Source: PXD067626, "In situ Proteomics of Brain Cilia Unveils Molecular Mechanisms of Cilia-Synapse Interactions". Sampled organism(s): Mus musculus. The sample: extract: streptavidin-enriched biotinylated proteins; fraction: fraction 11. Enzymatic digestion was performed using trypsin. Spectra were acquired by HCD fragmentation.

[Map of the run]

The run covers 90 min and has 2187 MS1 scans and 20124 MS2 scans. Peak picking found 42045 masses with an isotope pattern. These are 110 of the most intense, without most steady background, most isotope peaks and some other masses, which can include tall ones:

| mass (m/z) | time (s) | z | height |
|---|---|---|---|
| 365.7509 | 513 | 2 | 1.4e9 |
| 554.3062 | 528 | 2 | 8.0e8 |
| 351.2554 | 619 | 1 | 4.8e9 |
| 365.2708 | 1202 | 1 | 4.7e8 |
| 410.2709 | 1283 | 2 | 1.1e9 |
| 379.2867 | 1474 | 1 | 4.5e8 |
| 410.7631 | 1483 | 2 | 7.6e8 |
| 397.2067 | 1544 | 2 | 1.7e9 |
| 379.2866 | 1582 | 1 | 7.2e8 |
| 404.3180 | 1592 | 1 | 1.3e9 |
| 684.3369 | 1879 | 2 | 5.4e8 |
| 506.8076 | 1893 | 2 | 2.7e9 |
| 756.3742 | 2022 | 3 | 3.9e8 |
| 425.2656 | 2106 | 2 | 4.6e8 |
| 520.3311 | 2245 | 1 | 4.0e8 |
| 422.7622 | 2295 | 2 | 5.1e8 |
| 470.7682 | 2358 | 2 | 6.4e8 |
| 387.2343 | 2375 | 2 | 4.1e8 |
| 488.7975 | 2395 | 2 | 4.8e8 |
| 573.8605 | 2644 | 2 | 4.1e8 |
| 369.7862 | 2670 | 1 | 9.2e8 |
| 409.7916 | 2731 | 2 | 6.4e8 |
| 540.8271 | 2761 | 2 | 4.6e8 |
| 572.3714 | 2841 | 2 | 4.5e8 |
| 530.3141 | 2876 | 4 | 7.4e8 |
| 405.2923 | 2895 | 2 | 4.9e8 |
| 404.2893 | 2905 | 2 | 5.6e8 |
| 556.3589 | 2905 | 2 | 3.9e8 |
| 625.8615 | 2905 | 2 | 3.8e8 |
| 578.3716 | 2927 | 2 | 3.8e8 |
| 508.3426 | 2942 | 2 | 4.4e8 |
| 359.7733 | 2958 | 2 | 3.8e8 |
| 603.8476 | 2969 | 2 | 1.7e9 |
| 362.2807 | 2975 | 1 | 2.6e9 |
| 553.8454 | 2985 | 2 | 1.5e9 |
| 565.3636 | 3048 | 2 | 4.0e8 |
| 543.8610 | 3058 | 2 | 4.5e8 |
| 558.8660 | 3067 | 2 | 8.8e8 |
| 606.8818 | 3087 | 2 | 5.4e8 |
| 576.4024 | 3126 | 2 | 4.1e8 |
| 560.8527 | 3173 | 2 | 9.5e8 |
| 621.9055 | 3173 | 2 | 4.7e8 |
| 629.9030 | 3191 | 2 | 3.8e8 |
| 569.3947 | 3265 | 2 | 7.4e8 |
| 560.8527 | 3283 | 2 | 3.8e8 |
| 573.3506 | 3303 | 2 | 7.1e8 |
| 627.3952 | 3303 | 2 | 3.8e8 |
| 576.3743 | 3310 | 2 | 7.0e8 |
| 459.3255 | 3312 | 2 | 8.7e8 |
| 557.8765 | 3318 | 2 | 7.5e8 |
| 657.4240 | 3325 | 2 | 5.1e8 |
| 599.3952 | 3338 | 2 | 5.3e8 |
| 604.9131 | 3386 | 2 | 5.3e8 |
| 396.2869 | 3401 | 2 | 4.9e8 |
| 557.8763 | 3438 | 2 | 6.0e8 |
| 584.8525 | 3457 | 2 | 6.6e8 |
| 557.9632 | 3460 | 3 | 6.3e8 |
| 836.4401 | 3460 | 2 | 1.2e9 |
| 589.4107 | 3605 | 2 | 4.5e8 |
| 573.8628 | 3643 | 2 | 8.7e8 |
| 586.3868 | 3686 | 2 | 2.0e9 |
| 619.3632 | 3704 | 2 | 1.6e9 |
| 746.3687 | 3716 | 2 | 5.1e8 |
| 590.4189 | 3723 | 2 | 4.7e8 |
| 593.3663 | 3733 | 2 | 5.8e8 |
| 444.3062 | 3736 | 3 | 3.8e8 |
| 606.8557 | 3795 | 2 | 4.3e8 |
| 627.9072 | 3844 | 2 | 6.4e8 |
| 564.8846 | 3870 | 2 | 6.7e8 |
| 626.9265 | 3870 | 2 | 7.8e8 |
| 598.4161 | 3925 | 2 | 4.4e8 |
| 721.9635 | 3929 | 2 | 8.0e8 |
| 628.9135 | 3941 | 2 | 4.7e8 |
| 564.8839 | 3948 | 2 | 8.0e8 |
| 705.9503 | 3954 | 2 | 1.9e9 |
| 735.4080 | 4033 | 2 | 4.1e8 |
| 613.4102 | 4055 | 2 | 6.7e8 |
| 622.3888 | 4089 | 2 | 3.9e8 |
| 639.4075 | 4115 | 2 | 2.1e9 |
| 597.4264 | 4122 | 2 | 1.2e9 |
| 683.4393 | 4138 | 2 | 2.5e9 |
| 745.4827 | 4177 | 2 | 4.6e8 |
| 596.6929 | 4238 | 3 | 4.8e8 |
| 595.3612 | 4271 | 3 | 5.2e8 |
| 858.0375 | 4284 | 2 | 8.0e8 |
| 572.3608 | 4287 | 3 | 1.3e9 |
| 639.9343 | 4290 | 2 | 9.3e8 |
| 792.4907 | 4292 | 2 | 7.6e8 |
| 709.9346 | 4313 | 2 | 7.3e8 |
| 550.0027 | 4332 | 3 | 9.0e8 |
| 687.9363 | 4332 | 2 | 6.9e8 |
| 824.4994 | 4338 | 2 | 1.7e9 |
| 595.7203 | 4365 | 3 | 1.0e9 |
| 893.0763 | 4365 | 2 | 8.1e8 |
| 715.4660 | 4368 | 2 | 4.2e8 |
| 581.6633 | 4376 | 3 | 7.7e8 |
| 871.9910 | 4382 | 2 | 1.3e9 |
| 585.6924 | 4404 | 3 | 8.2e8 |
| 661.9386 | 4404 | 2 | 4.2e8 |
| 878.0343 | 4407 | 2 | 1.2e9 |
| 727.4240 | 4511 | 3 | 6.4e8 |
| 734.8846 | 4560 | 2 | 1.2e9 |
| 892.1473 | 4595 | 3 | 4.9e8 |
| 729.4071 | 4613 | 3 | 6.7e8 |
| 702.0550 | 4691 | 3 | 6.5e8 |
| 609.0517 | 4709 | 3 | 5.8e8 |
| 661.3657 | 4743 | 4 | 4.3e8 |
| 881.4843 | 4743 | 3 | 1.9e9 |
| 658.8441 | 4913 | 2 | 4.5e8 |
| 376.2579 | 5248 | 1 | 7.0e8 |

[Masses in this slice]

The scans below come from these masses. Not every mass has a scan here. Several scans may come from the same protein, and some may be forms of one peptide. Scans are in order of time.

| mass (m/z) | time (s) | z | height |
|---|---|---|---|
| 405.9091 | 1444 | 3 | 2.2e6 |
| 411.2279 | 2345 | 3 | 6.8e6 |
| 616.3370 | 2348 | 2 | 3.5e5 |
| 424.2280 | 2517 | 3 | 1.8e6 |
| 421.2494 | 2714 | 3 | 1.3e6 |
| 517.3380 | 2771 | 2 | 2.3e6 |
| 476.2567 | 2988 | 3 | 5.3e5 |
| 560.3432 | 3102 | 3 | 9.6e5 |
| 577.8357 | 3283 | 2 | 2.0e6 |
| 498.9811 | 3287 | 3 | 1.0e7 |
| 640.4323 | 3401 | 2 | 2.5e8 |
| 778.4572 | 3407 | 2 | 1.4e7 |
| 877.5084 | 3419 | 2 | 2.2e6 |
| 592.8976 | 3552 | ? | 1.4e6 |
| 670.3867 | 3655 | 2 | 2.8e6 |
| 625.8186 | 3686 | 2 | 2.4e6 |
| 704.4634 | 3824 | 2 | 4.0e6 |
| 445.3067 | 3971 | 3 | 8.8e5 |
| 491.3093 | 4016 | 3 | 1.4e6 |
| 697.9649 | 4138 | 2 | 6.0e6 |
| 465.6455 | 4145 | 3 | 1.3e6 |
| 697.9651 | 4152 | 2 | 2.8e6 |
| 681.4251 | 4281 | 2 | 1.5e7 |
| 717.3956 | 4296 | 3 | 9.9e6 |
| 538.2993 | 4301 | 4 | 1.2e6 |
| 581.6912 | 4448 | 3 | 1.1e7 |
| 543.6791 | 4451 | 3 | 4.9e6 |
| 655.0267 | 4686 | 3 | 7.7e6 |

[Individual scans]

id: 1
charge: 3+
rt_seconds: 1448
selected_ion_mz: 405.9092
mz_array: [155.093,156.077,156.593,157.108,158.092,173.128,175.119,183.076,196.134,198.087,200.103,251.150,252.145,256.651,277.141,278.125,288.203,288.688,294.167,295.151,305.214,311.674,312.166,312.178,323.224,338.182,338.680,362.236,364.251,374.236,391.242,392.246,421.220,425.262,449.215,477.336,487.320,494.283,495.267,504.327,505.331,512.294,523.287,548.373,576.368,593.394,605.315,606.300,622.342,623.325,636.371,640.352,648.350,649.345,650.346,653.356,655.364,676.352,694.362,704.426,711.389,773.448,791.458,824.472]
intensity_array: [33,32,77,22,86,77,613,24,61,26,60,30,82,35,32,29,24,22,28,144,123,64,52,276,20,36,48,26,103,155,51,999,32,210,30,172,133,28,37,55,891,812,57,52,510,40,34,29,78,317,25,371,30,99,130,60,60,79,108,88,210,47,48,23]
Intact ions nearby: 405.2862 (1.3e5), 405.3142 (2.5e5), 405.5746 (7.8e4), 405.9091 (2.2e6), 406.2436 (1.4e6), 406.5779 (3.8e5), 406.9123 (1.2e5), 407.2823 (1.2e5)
Peak identities: y1 (175.12) | y2 (312.18) | y2 2+ (156.59) | y3 (425.26) | y4 (512.29) | y4 2+ (256.65) | y5 (640.35) | y6 (711.39) | y7 (824.47) | b1 (392.25) | b2 (505.33) | b3 (576.37) | b4 (704.43) | b5 (791.46) | y1-H2O (157.11) | y1-NH3 (158.09) | y2-H2O (294.17) | y2-NH3 (295.15) | y4-H2O (494.28) | y4-NH3 (495.27) | y5-H2O (622.34) | y5-NH3 (623.33) | y5-H2O 2+ (311.67) | y5-NH3 2+ (312.17) | y6-NH3 (694.36) | b2-H2O (487.32) | b5-H2O (773.45) | a1 (364.25) | a2 (477.34) | a3 (548.37) | internal AQ (200.10) | internal IH (251.15) | internal SIH (338.18) | intact tag (305.21)
Match: (+304.21)-SIAQSIHR
Confidence: almost certain, 99%

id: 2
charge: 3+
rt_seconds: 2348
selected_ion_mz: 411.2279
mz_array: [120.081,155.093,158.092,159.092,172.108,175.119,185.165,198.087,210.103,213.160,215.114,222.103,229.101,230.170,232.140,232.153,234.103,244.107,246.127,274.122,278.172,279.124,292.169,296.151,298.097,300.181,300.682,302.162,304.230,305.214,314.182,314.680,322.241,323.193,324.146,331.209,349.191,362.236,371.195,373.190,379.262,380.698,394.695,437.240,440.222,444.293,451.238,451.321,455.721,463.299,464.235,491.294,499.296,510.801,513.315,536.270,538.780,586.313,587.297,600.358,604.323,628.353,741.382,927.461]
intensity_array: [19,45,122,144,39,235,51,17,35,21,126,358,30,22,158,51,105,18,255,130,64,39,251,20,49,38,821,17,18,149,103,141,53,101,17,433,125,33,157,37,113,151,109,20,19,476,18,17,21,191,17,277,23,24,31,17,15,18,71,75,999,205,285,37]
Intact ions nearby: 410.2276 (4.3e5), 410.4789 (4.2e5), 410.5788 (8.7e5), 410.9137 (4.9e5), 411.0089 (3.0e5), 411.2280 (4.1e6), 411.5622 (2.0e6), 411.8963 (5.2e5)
Peak identities: y1 (175.12) | y2 (232.14) | y3 (331.21) | y4 (444.29) | y5 (604.32) | y6 (741.38) | y6 2+ (371.20) | b1 (491.29) | b2 (628.35) | b2 2+ (314.68) | b3 2+ (394.70) | b4 2+ (451.24) | y1-NH3 (158.09) | y2-NH3 (215.11) | y3-NH3 (314.18) | y5-NH3 (587.30) | a1 (463.30) | a2 (600.36) | internal IV-CO (185.17) | internal IV (213.16) | internal C(+57.02)I-CO (246.13) | internal C(+57.02)I (274.12) | internal HC(+57.02) (298.10) | internal C(+57.02)IV (373.19) | W immonium (159.09) | intact tag (305.21)
Match: (+304.21)-WHC(+57.02)IVGR
Confidence: almost certain, 99%

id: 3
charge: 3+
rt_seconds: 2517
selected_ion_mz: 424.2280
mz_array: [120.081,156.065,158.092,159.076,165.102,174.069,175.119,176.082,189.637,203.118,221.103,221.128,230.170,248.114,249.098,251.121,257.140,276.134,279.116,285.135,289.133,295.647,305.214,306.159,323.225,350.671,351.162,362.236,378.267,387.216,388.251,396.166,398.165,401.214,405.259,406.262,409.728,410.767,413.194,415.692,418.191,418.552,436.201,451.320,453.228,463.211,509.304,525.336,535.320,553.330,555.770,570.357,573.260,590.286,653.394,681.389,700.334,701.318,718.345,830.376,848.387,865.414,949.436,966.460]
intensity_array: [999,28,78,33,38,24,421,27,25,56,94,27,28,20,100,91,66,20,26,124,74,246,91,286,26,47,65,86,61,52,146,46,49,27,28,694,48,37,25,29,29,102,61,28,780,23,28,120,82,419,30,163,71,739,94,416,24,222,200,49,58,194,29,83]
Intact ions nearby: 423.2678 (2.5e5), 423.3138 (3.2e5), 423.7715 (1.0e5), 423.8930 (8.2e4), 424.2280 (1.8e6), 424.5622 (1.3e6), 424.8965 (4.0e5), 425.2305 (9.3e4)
Peak identities: y1 (175.12) | y2 (306.16) | y3 (453.23) | y4 (590.29) | y4 2+ (295.65) | y5 (718.35) | y6 (865.41) | b1 (406.26) | b2 (553.33) | b3 (681.39) | b4 2+ (409.73) | y1-NH3 (158.09) | y2-NH3 (289.13) | y3-NH3 (436.20) | y4-NH3 (573.26) | y5-NH3 (701.32) | y5-NH3 2+ (351.16) | y6-NH3 (848.39) | b2-H2O (535.32) | b4-NH3 2+ (401.21) | a1 (378.27) | a2 (525.34) | a3 (653.39) | p-NH3 3+ (418.55) | internal FM-CO (251.12) | internal HF-CO (257.14) | internal FQ (276.13) | internal FM (279.12) | internal HF (285.14) | internal FQH (413.19) | F immonium (120.08) | intact tag (305.21)
Match: (+304.21)-TFQHFMR
Confidence: almost certain, 99%

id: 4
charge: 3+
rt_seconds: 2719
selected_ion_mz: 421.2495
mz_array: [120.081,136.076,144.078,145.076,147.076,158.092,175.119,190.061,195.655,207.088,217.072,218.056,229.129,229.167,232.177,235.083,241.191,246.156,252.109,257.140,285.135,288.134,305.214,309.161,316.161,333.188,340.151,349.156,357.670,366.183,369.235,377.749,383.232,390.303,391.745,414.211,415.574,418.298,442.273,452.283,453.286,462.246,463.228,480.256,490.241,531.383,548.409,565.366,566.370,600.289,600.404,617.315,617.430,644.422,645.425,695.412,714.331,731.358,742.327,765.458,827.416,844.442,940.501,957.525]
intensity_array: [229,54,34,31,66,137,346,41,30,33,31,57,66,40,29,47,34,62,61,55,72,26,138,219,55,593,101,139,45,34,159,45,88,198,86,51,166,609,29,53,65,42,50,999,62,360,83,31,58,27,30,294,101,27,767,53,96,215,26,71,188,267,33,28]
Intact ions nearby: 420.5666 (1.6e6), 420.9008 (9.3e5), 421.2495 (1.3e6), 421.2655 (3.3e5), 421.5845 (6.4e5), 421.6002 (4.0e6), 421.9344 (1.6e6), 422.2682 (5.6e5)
Peak identities: y1 (175.12) | y2 (246.16) | y3 (333.19) | y4 (480.26) | y5 (617.32) | y5 2+ (309.16) | y6 (731.36) | y6 2+ (366.18) | y7 (844.44) | b1 (418.30) | b2 (531.38) | b3 (645.43) | b4 2+ (391.75) | y1-NH3 (158.09) | y2-NH3 (229.13) | y3-NH3 (316.16) | y4-H2O (462.25) | y4-NH3 (463.23) | y5-NH3 (600.29) | y6-NH3 (714.33) | y6-NH3 2+ (357.67) | y7-NH3 (827.42) | y7-NH3 2+ (414.21) | b4-NH3 (765.46) | b4-NH3 2+ (383.23) | a1 (390.30) | a3 (617.43) | p-NH3 3+ (415.57) | internal NH (252.11) | internal HF-CO (257.14) | internal HF (285.14) | F immonium (120.08) | intact tag (305.21)
Match: (+304.21)-ILNHFSAR
Confidence: almost certain, 99%

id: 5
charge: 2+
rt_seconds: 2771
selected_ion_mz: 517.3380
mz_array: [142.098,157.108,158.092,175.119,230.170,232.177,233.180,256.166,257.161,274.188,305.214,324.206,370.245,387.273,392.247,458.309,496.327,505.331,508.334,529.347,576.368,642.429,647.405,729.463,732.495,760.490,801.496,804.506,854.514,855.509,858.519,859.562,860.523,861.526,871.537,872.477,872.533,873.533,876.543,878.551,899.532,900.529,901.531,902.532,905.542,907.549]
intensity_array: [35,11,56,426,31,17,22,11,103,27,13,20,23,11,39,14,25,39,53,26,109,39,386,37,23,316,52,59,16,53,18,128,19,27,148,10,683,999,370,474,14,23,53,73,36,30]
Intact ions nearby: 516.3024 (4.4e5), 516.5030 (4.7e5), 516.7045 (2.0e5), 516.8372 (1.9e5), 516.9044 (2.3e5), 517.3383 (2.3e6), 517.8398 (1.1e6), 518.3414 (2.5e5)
Peak identities: y1 (175.12) | y2 (274.19) | y3 (387.27) | y4 (458.31) | y5 (529.35) | y6 (642.43) | b1 (392.25) | b2 (505.33) | b3 (576.37) | b4 (647.41) | b5 (760.49) | b6 (859.56) | y1-H2O (157.11) | y1-NH3 (158.09) | y2-NH3 (257.16) | y3-NH3 (370.25) | a5 (732.50) | p-H2O 2+ (508.33) | internal LAA (256.17) | intact tag (305.21)
Match: (+304.21)-SLAAIVR
Confidence: almost certain, 99%

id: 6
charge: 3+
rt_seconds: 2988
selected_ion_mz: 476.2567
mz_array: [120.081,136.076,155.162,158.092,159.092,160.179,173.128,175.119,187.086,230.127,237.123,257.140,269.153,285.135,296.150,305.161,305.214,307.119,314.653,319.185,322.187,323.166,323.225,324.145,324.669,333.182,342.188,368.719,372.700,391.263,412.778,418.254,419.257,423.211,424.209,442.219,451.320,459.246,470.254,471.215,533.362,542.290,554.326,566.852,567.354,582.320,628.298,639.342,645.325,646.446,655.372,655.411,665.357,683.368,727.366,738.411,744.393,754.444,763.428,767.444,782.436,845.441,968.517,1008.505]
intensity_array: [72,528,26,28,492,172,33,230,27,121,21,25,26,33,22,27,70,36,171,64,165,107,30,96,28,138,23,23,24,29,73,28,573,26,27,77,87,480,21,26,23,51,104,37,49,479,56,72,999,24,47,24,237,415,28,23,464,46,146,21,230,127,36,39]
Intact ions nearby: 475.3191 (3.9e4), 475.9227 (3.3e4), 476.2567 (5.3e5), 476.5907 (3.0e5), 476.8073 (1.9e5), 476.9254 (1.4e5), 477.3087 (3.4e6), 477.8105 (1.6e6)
Peak identities: y1 (175.12) | y2 (322.19) | y3 (459.25) | y3 2+ (230.13) | y4 (645.33) | y4 2+ (323.17) | y5 (744.39) | y5 2+ (372.70) | y6 (845.44) | y7 (1008.51) | b1 (419.26) | b2 (582.32) | b3 (683.37) | b4 (782.44) | b5 (968.52) | y1-NH3 (158.09) | y2-NH3 (305.16) | y3-NH3 (442.22) | y4-NH3 (628.30) | y4-NH3 2+ (314.65) | y5-NH3 (727.37) | b3-H2O (665.36) | a1 (391.26) | a2 (554.33) | a3 (655.37) | a4 (754.44) | p-H2O 3+ (470.25) | internal HF-CO (257.14) | internal HF (285.14) | internal WH-CO (296.15) | internal WH (324.15) | internal VWH (423.21) | internal WHF (471.22) | F immonium (120.08) | Y immonium (136.08) | W immonium (159.09) | intact tag (305.21)
Match: (+304.21)-NYTVWHFR
Confidence: almost certain, 99%

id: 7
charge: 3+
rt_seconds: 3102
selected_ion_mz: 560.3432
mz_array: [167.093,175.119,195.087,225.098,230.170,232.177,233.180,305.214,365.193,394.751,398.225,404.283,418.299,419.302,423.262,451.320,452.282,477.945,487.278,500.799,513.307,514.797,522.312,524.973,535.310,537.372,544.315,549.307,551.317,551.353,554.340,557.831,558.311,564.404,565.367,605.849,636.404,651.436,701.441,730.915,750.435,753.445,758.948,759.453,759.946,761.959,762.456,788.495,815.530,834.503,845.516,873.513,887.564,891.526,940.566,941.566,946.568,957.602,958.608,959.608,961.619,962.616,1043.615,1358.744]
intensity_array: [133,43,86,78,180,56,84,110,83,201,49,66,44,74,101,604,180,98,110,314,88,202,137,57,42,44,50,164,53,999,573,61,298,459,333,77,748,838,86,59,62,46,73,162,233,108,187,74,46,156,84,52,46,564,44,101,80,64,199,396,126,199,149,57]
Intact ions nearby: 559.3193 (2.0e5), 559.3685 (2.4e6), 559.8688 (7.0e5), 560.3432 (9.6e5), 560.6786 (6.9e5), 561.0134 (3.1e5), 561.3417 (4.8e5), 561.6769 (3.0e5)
Peak identities: y1 (451.32) | y2 (564.40) | y3 (651.44) | y4 (788.50) | y4 2+ (394.75) | y5 (845.52) | y5 2+ (423.26) | y6 (946.57) | y7 (1043.62) | y7 2+ (522.31) | y8 2+ (557.83) | b1 (452.28) | b2 (565.37) | b3 (636.40) | b5 (834.50) | b6 (891.53) | b7 2+ (514.80) | b8 2+ (558.31) | y7-H2O 2+ (513.31) | b6-H2O (873.51) | b8-H2O 2+ (549.31) | b9-H2O 2+ (605.85) | a2 (537.37) | p-H2O 3+ (554.34) | internal GH-CO (167.09) | internal GH (195.09) | internal HS (225.10) | intact tag (305.21)
Match: (+304.21)-FIAPTGHSLK(+304.21)
Confidence: almost certain, 99%

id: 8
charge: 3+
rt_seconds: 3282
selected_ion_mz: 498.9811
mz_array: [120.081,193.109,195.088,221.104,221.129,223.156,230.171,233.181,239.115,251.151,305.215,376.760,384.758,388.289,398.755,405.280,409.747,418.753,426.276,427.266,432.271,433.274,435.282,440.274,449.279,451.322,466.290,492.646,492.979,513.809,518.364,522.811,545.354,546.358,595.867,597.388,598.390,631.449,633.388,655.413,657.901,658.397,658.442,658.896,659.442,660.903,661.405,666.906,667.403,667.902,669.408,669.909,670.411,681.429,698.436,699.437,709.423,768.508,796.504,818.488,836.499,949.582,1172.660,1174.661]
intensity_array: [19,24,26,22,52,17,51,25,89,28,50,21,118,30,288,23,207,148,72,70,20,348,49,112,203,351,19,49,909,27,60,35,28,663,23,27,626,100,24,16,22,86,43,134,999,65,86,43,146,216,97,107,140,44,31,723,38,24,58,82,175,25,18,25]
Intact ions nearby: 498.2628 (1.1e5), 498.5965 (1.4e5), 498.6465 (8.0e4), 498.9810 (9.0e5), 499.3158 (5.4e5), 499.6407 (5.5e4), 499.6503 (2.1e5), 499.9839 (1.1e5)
Peak identities: y1 (451.32) | y2 (598.39) | y3 (699.44) | y4 (836.50) | y4 2+ (418.75) | y5 (949.58) | b1 (433.27) | b2 (546.36) | b3 (659.44) | b4 (796.50) | b4 2+ (398.76) | b5 2+ (449.28) | b6 2+ (522.81) | y3-H2O (681.43) | y4-H2O (818.49) | y4-H2O 2+ (409.75) | y5-H2O 2+ (466.29) | b5-H2O 2+ (440.27) | b6-H2O 2+ (513.81) | a1 (405.28) | a2 (518.36) | a3 (631.45) | a4 (768.51) | p-H2O 3+ (492.98) | internal HT-H2O (221.10) | internal LH-CO (223.16) | internal HT (239.12) | internal LH (251.15) | F immonium (120.08) | intact tag (305.22)
Match: (+304.21)-QLLHTFK(+304.21)
Confidence: almost certain, 99%

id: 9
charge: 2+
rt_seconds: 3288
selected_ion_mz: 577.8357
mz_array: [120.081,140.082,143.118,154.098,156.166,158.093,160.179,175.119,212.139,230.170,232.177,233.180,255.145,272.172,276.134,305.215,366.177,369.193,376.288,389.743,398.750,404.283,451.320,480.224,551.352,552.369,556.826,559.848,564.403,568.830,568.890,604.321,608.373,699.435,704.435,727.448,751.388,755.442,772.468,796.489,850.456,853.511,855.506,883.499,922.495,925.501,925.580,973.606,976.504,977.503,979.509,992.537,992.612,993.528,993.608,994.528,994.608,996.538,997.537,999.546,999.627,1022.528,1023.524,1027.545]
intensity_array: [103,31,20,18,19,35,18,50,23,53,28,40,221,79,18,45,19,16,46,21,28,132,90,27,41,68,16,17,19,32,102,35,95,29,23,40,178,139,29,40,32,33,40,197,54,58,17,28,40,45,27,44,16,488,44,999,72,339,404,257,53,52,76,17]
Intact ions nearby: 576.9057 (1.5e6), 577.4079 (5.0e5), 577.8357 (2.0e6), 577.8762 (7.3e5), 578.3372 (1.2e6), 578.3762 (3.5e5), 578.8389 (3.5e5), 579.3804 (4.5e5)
Peak identities: y1 (175.12) | y2 (272.17) | y5 (604.32) | y6 (751.39) | b1 (404.28) | b2 (551.35) | b3 (608.37) | b4 (755.44) | b5 (883.50) | y1-NH3 (158.09) | y2-NH3 (255.15) | a1 (376.29) | a4 (727.45) | a5 (855.51) | p-H2O 2+ (568.83) | internal FGFQ (480.22) | F immonium (120.08) | intact tag (305.22)
Match: (+304.21)-VFGFQPR
Confidence: almost certain, 98%

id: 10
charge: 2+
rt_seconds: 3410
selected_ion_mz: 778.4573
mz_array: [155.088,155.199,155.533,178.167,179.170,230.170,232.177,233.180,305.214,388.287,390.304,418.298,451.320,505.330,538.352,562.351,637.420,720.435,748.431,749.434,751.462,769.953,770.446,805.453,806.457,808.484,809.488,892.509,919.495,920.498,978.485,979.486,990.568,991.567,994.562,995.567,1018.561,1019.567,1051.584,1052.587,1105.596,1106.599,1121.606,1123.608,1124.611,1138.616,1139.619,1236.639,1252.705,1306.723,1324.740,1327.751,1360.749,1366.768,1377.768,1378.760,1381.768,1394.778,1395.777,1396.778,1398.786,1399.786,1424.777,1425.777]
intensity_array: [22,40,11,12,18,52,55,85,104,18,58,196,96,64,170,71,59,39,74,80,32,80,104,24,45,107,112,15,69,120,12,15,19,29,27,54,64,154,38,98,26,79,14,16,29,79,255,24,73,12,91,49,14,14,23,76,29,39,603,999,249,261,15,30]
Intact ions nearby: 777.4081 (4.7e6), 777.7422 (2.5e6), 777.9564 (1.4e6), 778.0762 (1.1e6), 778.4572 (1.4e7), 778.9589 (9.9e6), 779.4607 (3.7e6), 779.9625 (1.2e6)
Peak identities: y1 (451.32) | y2 (538.35) | y3 (637.42) | y4 (751.46) | y5 (808.48) | y6 (994.56) | y7 (1051.58) | y8 (1138.62) | b1 (418.30) | b2 (505.33) | b3 (562.35) | b4 (748.43) | b5 (805.45) | b6 (919.50) | b7 (1018.56) | b8 (1105.60) | a1 (390.30) | a4 (720.44) | a7 (990.57) | intact tag (305.21) | y5 13C (809.49)
Match: (+304.21)-LSGWGNVSK(+304.21)
Confidence: almost certain, 99%

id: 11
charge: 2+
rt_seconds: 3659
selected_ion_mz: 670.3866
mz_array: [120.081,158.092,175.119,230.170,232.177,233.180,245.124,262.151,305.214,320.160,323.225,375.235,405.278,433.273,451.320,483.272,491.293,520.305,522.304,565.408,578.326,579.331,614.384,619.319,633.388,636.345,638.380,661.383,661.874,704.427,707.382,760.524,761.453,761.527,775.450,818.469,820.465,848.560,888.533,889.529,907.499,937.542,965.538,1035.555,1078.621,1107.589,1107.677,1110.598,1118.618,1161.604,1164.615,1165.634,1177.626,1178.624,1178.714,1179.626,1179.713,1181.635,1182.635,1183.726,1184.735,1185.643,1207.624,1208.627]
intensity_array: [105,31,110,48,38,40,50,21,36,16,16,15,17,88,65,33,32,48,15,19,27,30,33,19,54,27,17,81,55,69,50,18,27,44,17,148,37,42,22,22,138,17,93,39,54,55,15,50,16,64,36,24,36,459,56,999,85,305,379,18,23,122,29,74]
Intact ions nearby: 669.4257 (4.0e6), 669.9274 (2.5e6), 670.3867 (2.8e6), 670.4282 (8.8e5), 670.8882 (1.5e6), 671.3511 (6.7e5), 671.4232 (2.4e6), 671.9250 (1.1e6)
Peak identities: y1 (175.12) | y2 (262.15) | y3 (375.24) | y4 (522.30) | y5 (636.35) | y6 (707.38) | y7 (820.47) | y8 (907.50) | b1 (433.27) | b2 (520.31) | b3 (633.39) | b4 (704.43) | b5 (818.47) | b6 (965.54) | b7 (1078.62) | y1-NH3 (158.09) | y2-NH3 (245.12) | y5-NH3 (619.32) | a1 (405.28) | a6 (937.54) | p-H2O 2+ (661.38) | p-NH3 2+ (661.87) | F immonium (120.08) | intact tag (305.21)
Match: (+304.21)-QSIANFLSR
Confidence: almost certain, 99%

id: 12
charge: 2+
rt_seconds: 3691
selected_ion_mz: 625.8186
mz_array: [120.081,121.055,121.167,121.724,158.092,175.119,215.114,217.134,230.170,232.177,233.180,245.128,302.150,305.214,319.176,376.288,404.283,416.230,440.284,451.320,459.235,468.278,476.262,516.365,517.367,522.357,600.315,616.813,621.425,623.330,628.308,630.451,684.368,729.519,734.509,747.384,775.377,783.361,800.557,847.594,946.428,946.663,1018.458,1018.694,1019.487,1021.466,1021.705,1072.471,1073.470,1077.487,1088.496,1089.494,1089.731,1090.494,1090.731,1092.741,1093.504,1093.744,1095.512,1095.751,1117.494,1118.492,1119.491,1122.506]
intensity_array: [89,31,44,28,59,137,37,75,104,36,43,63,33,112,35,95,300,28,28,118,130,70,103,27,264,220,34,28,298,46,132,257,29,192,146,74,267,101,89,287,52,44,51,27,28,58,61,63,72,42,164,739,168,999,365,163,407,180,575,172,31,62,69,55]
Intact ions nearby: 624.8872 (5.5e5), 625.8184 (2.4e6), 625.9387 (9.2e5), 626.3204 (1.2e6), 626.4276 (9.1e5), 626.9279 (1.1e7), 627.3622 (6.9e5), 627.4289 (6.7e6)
Peak identities: y1 (175.12) | y4 (476.26) | y5 (623.33) | y6 (783.36) | b1 (468.28) | b2 (628.31) | b3 (775.38) | y1-NH3 (158.09) | y2-NH3 (215.11) | y4-NH3 (459.24) | a1 (440.28) | a2 (600.32) | a3 (747.38) | p-H2O 2+ (616.81) | F immonium (120.08) | intact tag (305.21)
Match: (+304.21)-YC(+57.02)FPFGR
Confidence: almost certain, 98%

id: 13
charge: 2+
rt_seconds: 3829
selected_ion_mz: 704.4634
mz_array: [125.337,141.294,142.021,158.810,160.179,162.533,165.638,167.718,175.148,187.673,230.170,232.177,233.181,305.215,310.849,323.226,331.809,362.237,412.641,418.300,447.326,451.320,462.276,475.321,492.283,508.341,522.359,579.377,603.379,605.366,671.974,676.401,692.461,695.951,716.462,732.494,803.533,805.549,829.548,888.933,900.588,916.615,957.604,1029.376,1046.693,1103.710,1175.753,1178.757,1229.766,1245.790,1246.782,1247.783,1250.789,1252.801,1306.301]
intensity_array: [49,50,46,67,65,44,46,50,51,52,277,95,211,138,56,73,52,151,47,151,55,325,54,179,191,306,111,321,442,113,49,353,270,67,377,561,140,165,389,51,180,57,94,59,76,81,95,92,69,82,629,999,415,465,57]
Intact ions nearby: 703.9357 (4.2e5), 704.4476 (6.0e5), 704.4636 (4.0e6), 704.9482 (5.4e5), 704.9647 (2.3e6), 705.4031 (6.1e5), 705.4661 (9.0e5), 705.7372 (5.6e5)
Peak identities: y1 (451.32) | y2 (508.34) | y3 (579.38) | y4 (692.46) | y5 (805.55) | y7 (1046.69) | b1 (362.24) | b2 (475.32) | b3 (603.38) | b4 (716.46) | b5 (829.55) | b6 (900.59) | b7 (957.60) | a2 (447.33) | p-NH3 2+ (695.95) | intact tag (305.22)
Match: (+304.21)-GLQLIAGK(+304.21)
Confidence: almost certain, 99%

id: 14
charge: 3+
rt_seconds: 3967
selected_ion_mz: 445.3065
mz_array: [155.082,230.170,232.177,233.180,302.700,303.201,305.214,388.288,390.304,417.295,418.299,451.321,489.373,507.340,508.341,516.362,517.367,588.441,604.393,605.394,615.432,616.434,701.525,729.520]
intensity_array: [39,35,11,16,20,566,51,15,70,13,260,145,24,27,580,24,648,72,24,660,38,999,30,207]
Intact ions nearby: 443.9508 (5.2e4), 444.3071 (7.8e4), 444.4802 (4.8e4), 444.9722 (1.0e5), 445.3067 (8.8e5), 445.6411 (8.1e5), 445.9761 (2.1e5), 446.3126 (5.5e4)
Peak identities: y1 (451.32) | y2 (508.34) | y3 (605.39) | y3 2+ (303.20) | b1 (418.30) | b2 (517.37) | b3 (616.43) | b4 (729.52) | a1 (390.30) | a2 (489.37) | a3 (588.44) | a4 (701.53) | internal PG (155.08) | intact tag (305.21)
Match: (+304.21)-IVVIPGK(+304.21)
Confidence: almost certain, 98%

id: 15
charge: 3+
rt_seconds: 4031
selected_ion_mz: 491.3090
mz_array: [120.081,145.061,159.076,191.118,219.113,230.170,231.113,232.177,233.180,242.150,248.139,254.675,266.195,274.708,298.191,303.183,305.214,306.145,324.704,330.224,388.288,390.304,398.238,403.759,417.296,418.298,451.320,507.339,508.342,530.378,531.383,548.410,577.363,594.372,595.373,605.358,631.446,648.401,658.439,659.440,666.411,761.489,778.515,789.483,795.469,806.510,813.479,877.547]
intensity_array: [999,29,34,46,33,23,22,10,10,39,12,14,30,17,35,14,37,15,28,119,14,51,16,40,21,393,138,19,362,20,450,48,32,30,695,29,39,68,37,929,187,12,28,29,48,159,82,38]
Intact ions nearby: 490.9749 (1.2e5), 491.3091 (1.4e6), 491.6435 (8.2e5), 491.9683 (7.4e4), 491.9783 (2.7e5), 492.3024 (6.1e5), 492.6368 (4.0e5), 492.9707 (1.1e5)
Peak identities: y1 (451.32) | y2 (508.34) | y2 2+ (254.68) | y3 (595.37) | y3 2+ (298.19) | y4 (666.41) | y5 (813.48) | b1 (418.30) | b2 (531.38) | b3 (659.44) | b4 (806.51) | b5 (877.55) | y3-H2O (577.36) | y4-H2O (648.40) | y4-H2O 2+ (324.70) | y5-H2O (795.47) | y5-H2O 2+ (398.24) | b4-NH3 (789.48) | a1 (390.30) | a3 (631.45) | a4 (778.52) | internal SG (145.06) | internal AS (159.08) | internal FA-CO (191.12) | internal FA (219.11) | internal IQ (242.15) | internal FAS (306.15) | F immonium (120.08) | intact tag (305.21)
Match: (+304.21)-IIQFASGK(+304.21)
Confidence: almost certain, 99%

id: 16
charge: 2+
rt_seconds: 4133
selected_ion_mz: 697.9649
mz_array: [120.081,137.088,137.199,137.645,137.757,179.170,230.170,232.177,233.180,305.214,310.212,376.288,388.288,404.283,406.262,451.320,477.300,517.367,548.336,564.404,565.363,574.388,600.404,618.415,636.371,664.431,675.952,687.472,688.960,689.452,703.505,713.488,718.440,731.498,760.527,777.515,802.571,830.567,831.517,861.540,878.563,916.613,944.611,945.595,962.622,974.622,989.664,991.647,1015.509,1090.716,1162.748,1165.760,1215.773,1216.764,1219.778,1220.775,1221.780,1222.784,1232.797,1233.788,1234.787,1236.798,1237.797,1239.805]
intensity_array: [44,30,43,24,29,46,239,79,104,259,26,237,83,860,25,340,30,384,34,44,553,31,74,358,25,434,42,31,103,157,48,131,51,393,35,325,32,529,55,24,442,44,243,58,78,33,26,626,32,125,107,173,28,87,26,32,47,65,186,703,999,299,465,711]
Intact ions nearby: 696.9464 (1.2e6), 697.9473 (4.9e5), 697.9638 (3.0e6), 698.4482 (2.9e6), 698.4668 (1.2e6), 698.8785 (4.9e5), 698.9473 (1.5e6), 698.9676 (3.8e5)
Peak identities: y1 (451.32) | y2 (565.36) | y3 (664.43) | y4 (777.52) | y5 (878.56) | y6 (991.65) | b1 (404.28) | b2 (517.37) | b3 (618.42) | b4 (731.50) | b5 (830.57) | b6 (944.61) | y2-NH3 (548.34) | y5-NH3 (861.54) | y6-NH3 (974.62) | b3-H2O (600.40) | b4-H2O (713.49) | a1 (376.29) | a4 (703.51) | a5 (802.57) | a6 (916.61) | p-H2O 2+ (688.96) | p-NH3 2+ (689.45) | intact tag (305.21)
Match: (+304.21)-VLTLVNK(+304.21)
Confidence: almost certain, 99%

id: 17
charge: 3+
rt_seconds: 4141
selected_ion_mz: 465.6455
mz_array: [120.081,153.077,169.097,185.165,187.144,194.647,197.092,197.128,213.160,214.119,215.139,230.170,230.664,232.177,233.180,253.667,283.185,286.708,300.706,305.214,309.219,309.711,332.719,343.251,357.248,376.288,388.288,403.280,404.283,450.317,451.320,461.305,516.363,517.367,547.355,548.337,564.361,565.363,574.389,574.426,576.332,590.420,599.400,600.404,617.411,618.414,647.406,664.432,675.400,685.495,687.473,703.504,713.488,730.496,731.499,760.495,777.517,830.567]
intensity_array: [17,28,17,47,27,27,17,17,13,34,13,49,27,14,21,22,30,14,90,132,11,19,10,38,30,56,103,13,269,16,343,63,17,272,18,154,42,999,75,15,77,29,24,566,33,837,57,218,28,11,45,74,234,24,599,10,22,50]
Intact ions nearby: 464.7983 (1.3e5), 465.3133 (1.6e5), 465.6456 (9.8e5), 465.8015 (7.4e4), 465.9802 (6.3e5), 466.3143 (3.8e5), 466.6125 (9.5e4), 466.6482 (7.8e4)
Same neutral mass as scan 16, at another charge and at about the same time. Shared peaks include that scan's b2, b3, b4, b5, y1, y2, y3 and y4.
Peak identities: y1 (451.32) | y2 (565.36) | y2 2+ (283.19) | y3 (664.43) | y3 2+ (332.72) | y4 (777.52) | b1 (404.28) | b2 (517.37) | b3 (618.41) | b4 (731.50) | b5 (830.57) | y2-H2O (547.36) | y2-NH3 (548.34) | y3-NH3 (647.41) | y4-NH3 (760.50) | b3-H2O (600.40) | b4-H2O (713.49) | a1 (376.29) | a3 (590.42) | a4 (703.50) | internal LV-CO (185.17) | internal LT-CO (187.14) | internal LT-H2O (197.13) | internal LV (213.16) | internal VN (214.12) | internal LT (215.14) | intact tag (305.21)
Match: (+304.21)-VLTLVNK(+304.21)
Confidence: almost certain, 99%

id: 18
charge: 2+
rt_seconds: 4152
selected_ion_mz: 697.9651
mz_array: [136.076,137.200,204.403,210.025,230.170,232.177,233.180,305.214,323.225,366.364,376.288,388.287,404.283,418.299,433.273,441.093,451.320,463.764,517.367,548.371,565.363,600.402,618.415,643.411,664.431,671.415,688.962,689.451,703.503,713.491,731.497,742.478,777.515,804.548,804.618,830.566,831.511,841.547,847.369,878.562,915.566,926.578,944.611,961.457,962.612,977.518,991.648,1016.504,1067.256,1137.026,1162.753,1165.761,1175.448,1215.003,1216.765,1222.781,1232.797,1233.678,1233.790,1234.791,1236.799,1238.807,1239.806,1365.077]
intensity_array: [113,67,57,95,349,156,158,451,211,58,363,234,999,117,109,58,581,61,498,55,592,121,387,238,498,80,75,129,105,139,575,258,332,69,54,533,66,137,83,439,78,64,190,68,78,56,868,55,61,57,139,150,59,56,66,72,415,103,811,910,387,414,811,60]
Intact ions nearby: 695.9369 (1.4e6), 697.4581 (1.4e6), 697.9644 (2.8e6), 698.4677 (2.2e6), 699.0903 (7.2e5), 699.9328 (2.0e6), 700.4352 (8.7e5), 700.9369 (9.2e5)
Same precursor as scan 16 and at about the same time. Recurring here: that scan's b5, b6, y1, y2, y3, y4, y5 and y6.
Peak identities: y1 (451.32) | y2 (565.36) | y3 (664.43) | y4 (777.52) | y5 (878.56) | y6 (991.65) | b1 (404.28) | b2 (517.37) | b3 (618.42) | b4 (731.50) | b5 (830.57) | b6 (944.61) | b3-H2O (600.40) | b4-H2O (713.49) | a1 (376.29) | a4 (703.50) | p-H2O 2+ (688.96) | p-NH3 2+ (689.45) | intact tag (305.21)
Match: (+304.21)-VLTLVNK(+304.21)
Confidence: almost certain, 99%

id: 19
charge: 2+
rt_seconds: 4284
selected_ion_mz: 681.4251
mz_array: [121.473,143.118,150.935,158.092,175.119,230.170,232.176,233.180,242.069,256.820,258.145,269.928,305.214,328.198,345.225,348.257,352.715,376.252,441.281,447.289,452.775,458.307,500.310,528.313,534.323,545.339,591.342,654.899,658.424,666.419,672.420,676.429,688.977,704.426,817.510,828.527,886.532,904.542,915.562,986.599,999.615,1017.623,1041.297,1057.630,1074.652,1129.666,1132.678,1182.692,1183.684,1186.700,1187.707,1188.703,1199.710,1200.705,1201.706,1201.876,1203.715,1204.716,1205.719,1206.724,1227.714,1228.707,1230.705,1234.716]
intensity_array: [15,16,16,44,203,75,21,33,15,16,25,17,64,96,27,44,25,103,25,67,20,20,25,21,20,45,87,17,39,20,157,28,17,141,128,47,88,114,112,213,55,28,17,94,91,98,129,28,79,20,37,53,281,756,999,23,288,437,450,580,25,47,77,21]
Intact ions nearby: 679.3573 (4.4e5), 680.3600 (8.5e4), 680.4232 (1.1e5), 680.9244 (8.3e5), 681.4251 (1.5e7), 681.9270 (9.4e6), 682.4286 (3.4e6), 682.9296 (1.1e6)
Peak identities: y1 (175.12) | y3 (345.23) | y4 (458.31) | y5 (545.34) | y6 (658.42) | y8 (828.53) | y9 (915.56) | y10 (986.60) | b1 (376.25) | b2 (447.29) | b3 (534.32) | b4 (591.34) | b5 (704.43) | b6 (817.51) | b7 (904.54) | b8 (1017.62) | b9 (1074.65) | y1-NH3 (158.09) | y3-NH3 (328.20) | y4-NH3 (441.28) | y5-NH3 (528.31) | b7-H2O (886.53) | b8-H2O (999.62) | a1 (348.26) | a5 (676.43) | p-H2O 2+ (672.42) | internal SGL (258.15) | intact tag (305.21)
Match: (+304.21)-AASGLLSIGLR
Confidence: almost certain, 99%

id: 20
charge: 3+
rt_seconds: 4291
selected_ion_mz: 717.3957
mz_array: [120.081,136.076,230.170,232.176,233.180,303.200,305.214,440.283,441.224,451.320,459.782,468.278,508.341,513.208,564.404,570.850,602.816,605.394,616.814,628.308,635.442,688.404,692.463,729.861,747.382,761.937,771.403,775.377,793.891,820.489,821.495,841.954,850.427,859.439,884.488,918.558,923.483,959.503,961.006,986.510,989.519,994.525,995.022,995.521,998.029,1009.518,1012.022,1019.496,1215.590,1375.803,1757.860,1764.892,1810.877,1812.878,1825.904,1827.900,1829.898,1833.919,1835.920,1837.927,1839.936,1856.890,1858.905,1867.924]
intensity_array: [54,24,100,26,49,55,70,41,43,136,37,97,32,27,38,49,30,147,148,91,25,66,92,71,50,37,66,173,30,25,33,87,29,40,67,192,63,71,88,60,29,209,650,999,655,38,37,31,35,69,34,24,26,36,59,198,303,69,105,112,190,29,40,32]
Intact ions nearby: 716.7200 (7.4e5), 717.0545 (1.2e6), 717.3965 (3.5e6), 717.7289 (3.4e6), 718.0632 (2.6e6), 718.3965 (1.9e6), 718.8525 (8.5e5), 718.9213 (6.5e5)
Relative to scan 12, the neutral mass is about 899.54 Da heavier. Recurring here: that scan's b1, b2 and b3. Moved by the same mass: that scan's y4 to 1375.80 (y10 here).
Peak identities: y1 (451.32) | y2 (564.40) | y3 (635.44) | y4 (692.46) | y6 (918.56) | y6 2+ (459.78) | y10 (1375.80) | y10 2+ (688.40) | y11 2+ (761.94) | y12 2+ (841.95) | b1 (468.28) | b2 (628.31) | b3 (775.38) | b5 (1019.50) | b7 2+ (616.81) | b9 2+ (729.86) | b11 2+ (793.89) | b12 2+ (850.43) | b7-NH3 (1215.59) | a1 (440.28) | a3 (747.38) | F immonium (120.08) | Y immonium (136.08) | intact tag (305.21)
Match: (+304.21)-YC(+57.02)FPFGRPEGALK(+304.21)
Confidence: almost certain, 99%

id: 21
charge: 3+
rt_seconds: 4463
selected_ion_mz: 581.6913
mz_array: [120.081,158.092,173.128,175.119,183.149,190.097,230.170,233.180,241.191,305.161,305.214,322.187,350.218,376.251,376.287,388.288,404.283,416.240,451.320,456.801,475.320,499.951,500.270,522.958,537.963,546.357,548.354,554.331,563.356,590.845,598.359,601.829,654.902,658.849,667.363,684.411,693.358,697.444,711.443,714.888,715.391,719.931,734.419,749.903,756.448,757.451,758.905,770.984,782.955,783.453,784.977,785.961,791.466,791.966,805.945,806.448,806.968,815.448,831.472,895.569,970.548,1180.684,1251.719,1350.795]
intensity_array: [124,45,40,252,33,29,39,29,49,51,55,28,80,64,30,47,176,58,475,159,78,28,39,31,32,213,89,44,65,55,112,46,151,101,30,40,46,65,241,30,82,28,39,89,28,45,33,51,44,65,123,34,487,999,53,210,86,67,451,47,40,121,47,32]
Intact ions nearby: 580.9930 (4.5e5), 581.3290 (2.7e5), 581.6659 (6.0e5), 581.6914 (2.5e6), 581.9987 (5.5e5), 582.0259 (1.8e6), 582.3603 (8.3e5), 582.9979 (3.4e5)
Peak identities: y1 (175.12) | y2 (322.19) | y4 (548.35) | y6 (734.42) | y7 (831.47) | y7 2+ (416.24) | y12 2+ (684.41) | b1 (376.25) | b2 (475.32) | b3 (546.36) | b6 2+ (456.80) | b9 2+ (598.36) | b10 2+ (654.90) | b11 2+ (711.44) | b12 2+ (784.98) | y1-NH3 (158.09) | y2-NH3 (305.16) | y8-NH3 (970.55) | y10-NH3 (1180.68) | y10-NH3 2+ (590.85) | y11-NH3 (1251.72) | y12-NH3 (1350.80) | b6-NH3 (895.57) | F immonium (120.08) | intact tag (305.21)
Match: (+304.21)-AVAPLRPGELLFR
Confidence: almost certain, 99%

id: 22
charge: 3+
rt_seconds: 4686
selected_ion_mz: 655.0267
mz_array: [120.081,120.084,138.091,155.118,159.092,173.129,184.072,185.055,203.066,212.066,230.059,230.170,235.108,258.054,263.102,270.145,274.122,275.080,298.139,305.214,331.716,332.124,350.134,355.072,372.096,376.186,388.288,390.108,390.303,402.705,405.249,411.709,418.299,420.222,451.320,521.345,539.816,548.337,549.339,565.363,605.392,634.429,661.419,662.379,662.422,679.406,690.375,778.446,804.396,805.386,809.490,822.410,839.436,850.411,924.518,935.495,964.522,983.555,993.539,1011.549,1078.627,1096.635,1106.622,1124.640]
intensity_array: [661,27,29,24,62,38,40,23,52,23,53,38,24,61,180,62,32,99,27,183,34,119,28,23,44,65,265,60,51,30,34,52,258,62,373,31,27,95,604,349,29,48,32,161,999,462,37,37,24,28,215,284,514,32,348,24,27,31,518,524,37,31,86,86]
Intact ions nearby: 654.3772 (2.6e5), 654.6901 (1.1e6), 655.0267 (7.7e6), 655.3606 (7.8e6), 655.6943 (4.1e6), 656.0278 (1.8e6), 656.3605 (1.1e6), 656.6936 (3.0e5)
Peak identities: y1 (451.32) | y2 (565.36) | y3 (679.41) | y4 (839.44) | y4 2+ (420.22) | b1 (418.30) | b2 (549.34) | b3 (662.42) | b4 (809.49) | b5 (924.52) | b6 (1011.55) | b7 (1124.64) | y2-NH3 (548.34) | y3-NH3 (662.38) | y4-NH3 (822.41) | y4-NH3 2+ (411.71) | y5-NH3 (935.50) | b6-H2O (993.54) | b7-H2O (1106.62) | a1 (390.30) | a2 (521.35) | a3 (634.43) | a6 (983.56) | a7 (1096.64) | internal DS-H2O (185.06) | internal DS (203.07) | internal FD-CO (235.11) | internal FD (263.10) | internal IC(+57.02) (274.12) | internal C(+57.02)N (275.08) | internal FDS-H2O (332.12) | internal FDS (350.13) | internal LFD (376.19) | F immonium (120.08) | intact tag (305.21)
Match: (+304.21)-LMLFDSIC(+57.02)NNK(+304.21)
Confidence: almost certain, 99%

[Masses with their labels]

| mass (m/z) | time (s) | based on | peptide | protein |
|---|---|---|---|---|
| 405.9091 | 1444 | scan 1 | (+304.21)-SIAQSIHR | Cadps |
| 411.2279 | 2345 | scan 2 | (+304.21)-WHC(+57.02)IVGR | Dynll1 (or a close relative) |
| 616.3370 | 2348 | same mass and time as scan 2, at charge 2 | (+304.21)-WHC(+57.02)IVGR | Dynll1 (or a close relative) |
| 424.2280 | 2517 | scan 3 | (+304.21)-TFQHFMR | Smyd3 |
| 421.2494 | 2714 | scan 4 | (+304.21)-ILNHFSAR | Ddhd2 |
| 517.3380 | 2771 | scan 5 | (+304.21)-SLAAIVR | Gnao1 |
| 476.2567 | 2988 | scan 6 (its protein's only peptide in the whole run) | (+304.21)-NYTVWHFR | Fnta (rests on one peptide) |
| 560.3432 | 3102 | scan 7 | (+304.21)-FIAPTGHSLK(+304.21) | Septin6 (or a close relative) |
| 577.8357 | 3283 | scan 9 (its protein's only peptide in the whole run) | (+304.21)-VFGFQPR | Psmg1 (rests on one peptide) |
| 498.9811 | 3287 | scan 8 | (+304.21)-QLLHTFK(+304.21) | Fsd1 |
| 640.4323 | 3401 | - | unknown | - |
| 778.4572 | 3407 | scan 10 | (+304.21)-LSGWGNVSK(+304.21) | Gigyf2 |
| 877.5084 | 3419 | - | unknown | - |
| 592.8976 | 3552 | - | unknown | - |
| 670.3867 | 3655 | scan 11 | (+304.21)-QSIANFLSR | Pnpla8 |
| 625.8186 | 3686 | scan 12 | (+304.21)-YC(+57.02)FPFGR | Cadps (or a close relative) |
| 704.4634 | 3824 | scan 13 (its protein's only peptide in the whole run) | (+304.21)-GLQLIAGK(+304.21) | Apaf1 (rests on one peptide) |
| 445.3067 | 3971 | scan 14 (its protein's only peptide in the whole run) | (+304.21)-IVVIPGK(+304.21) | Carm1 (rests on one peptide) |
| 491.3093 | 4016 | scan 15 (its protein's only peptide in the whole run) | (+304.21)-IIQFASGK(+304.21) | Pcyt2 (rests on one peptide) |
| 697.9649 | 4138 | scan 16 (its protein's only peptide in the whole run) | (+304.21)-VLTLVNK(+304.21) | Rpn1 (rests on one peptide) |
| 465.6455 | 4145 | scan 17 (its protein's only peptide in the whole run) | (+304.21)-VLTLVNK(+304.21) | Rpn1 (rests on one peptide) |
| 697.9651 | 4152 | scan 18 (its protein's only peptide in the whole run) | (+304.21)-VLTLVNK(+304.21) | Rpn1 (rests on one peptide) |
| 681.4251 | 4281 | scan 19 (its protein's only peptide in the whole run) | (+304.21)-AASGLLSIGLR | Acsf2 (rests on one peptide) |
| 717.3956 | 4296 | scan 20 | (+304.21)-YC(+57.02)FPFGRPEGALK(+304.21) | Cadps (or a close relative) |
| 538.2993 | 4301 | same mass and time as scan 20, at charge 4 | (+304.21)-YC(+57.02)FPFGRPEGALK(+304.21) | Cadps (or a close relative) |
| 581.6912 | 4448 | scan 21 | (+304.21)-AVAPLRPGELLFR | Smyd3 |
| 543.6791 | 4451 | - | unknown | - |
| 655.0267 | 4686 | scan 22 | (+304.21)-LMLFDSIC(+57.02)NNK(+304.21) | Gnao1 |

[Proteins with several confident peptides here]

- Scans 1, 12 and 20: 3 peptides of Calcium-dependent secretion activator 1 (Cadps, Q80TJ1). These scans cover residues 801-813 and 993-1000 of its 1355 residues. 2 of the peptides could also come from a close relative.
- Scans 3 and 21: 2 peptides of Histone-lysine N-methyltransferase SMYD3 (Smyd3, Q9CWR2). These scans cover residues 20-32 and 150-156 of its 428 residues.
- Scans 5 and 22: 2 peptides of Guanine nucleotide-binding protein G(o) subunit alpha (Gnao1, P18872). These scans cover residues 80-86 and 248-258 of its 354 residues.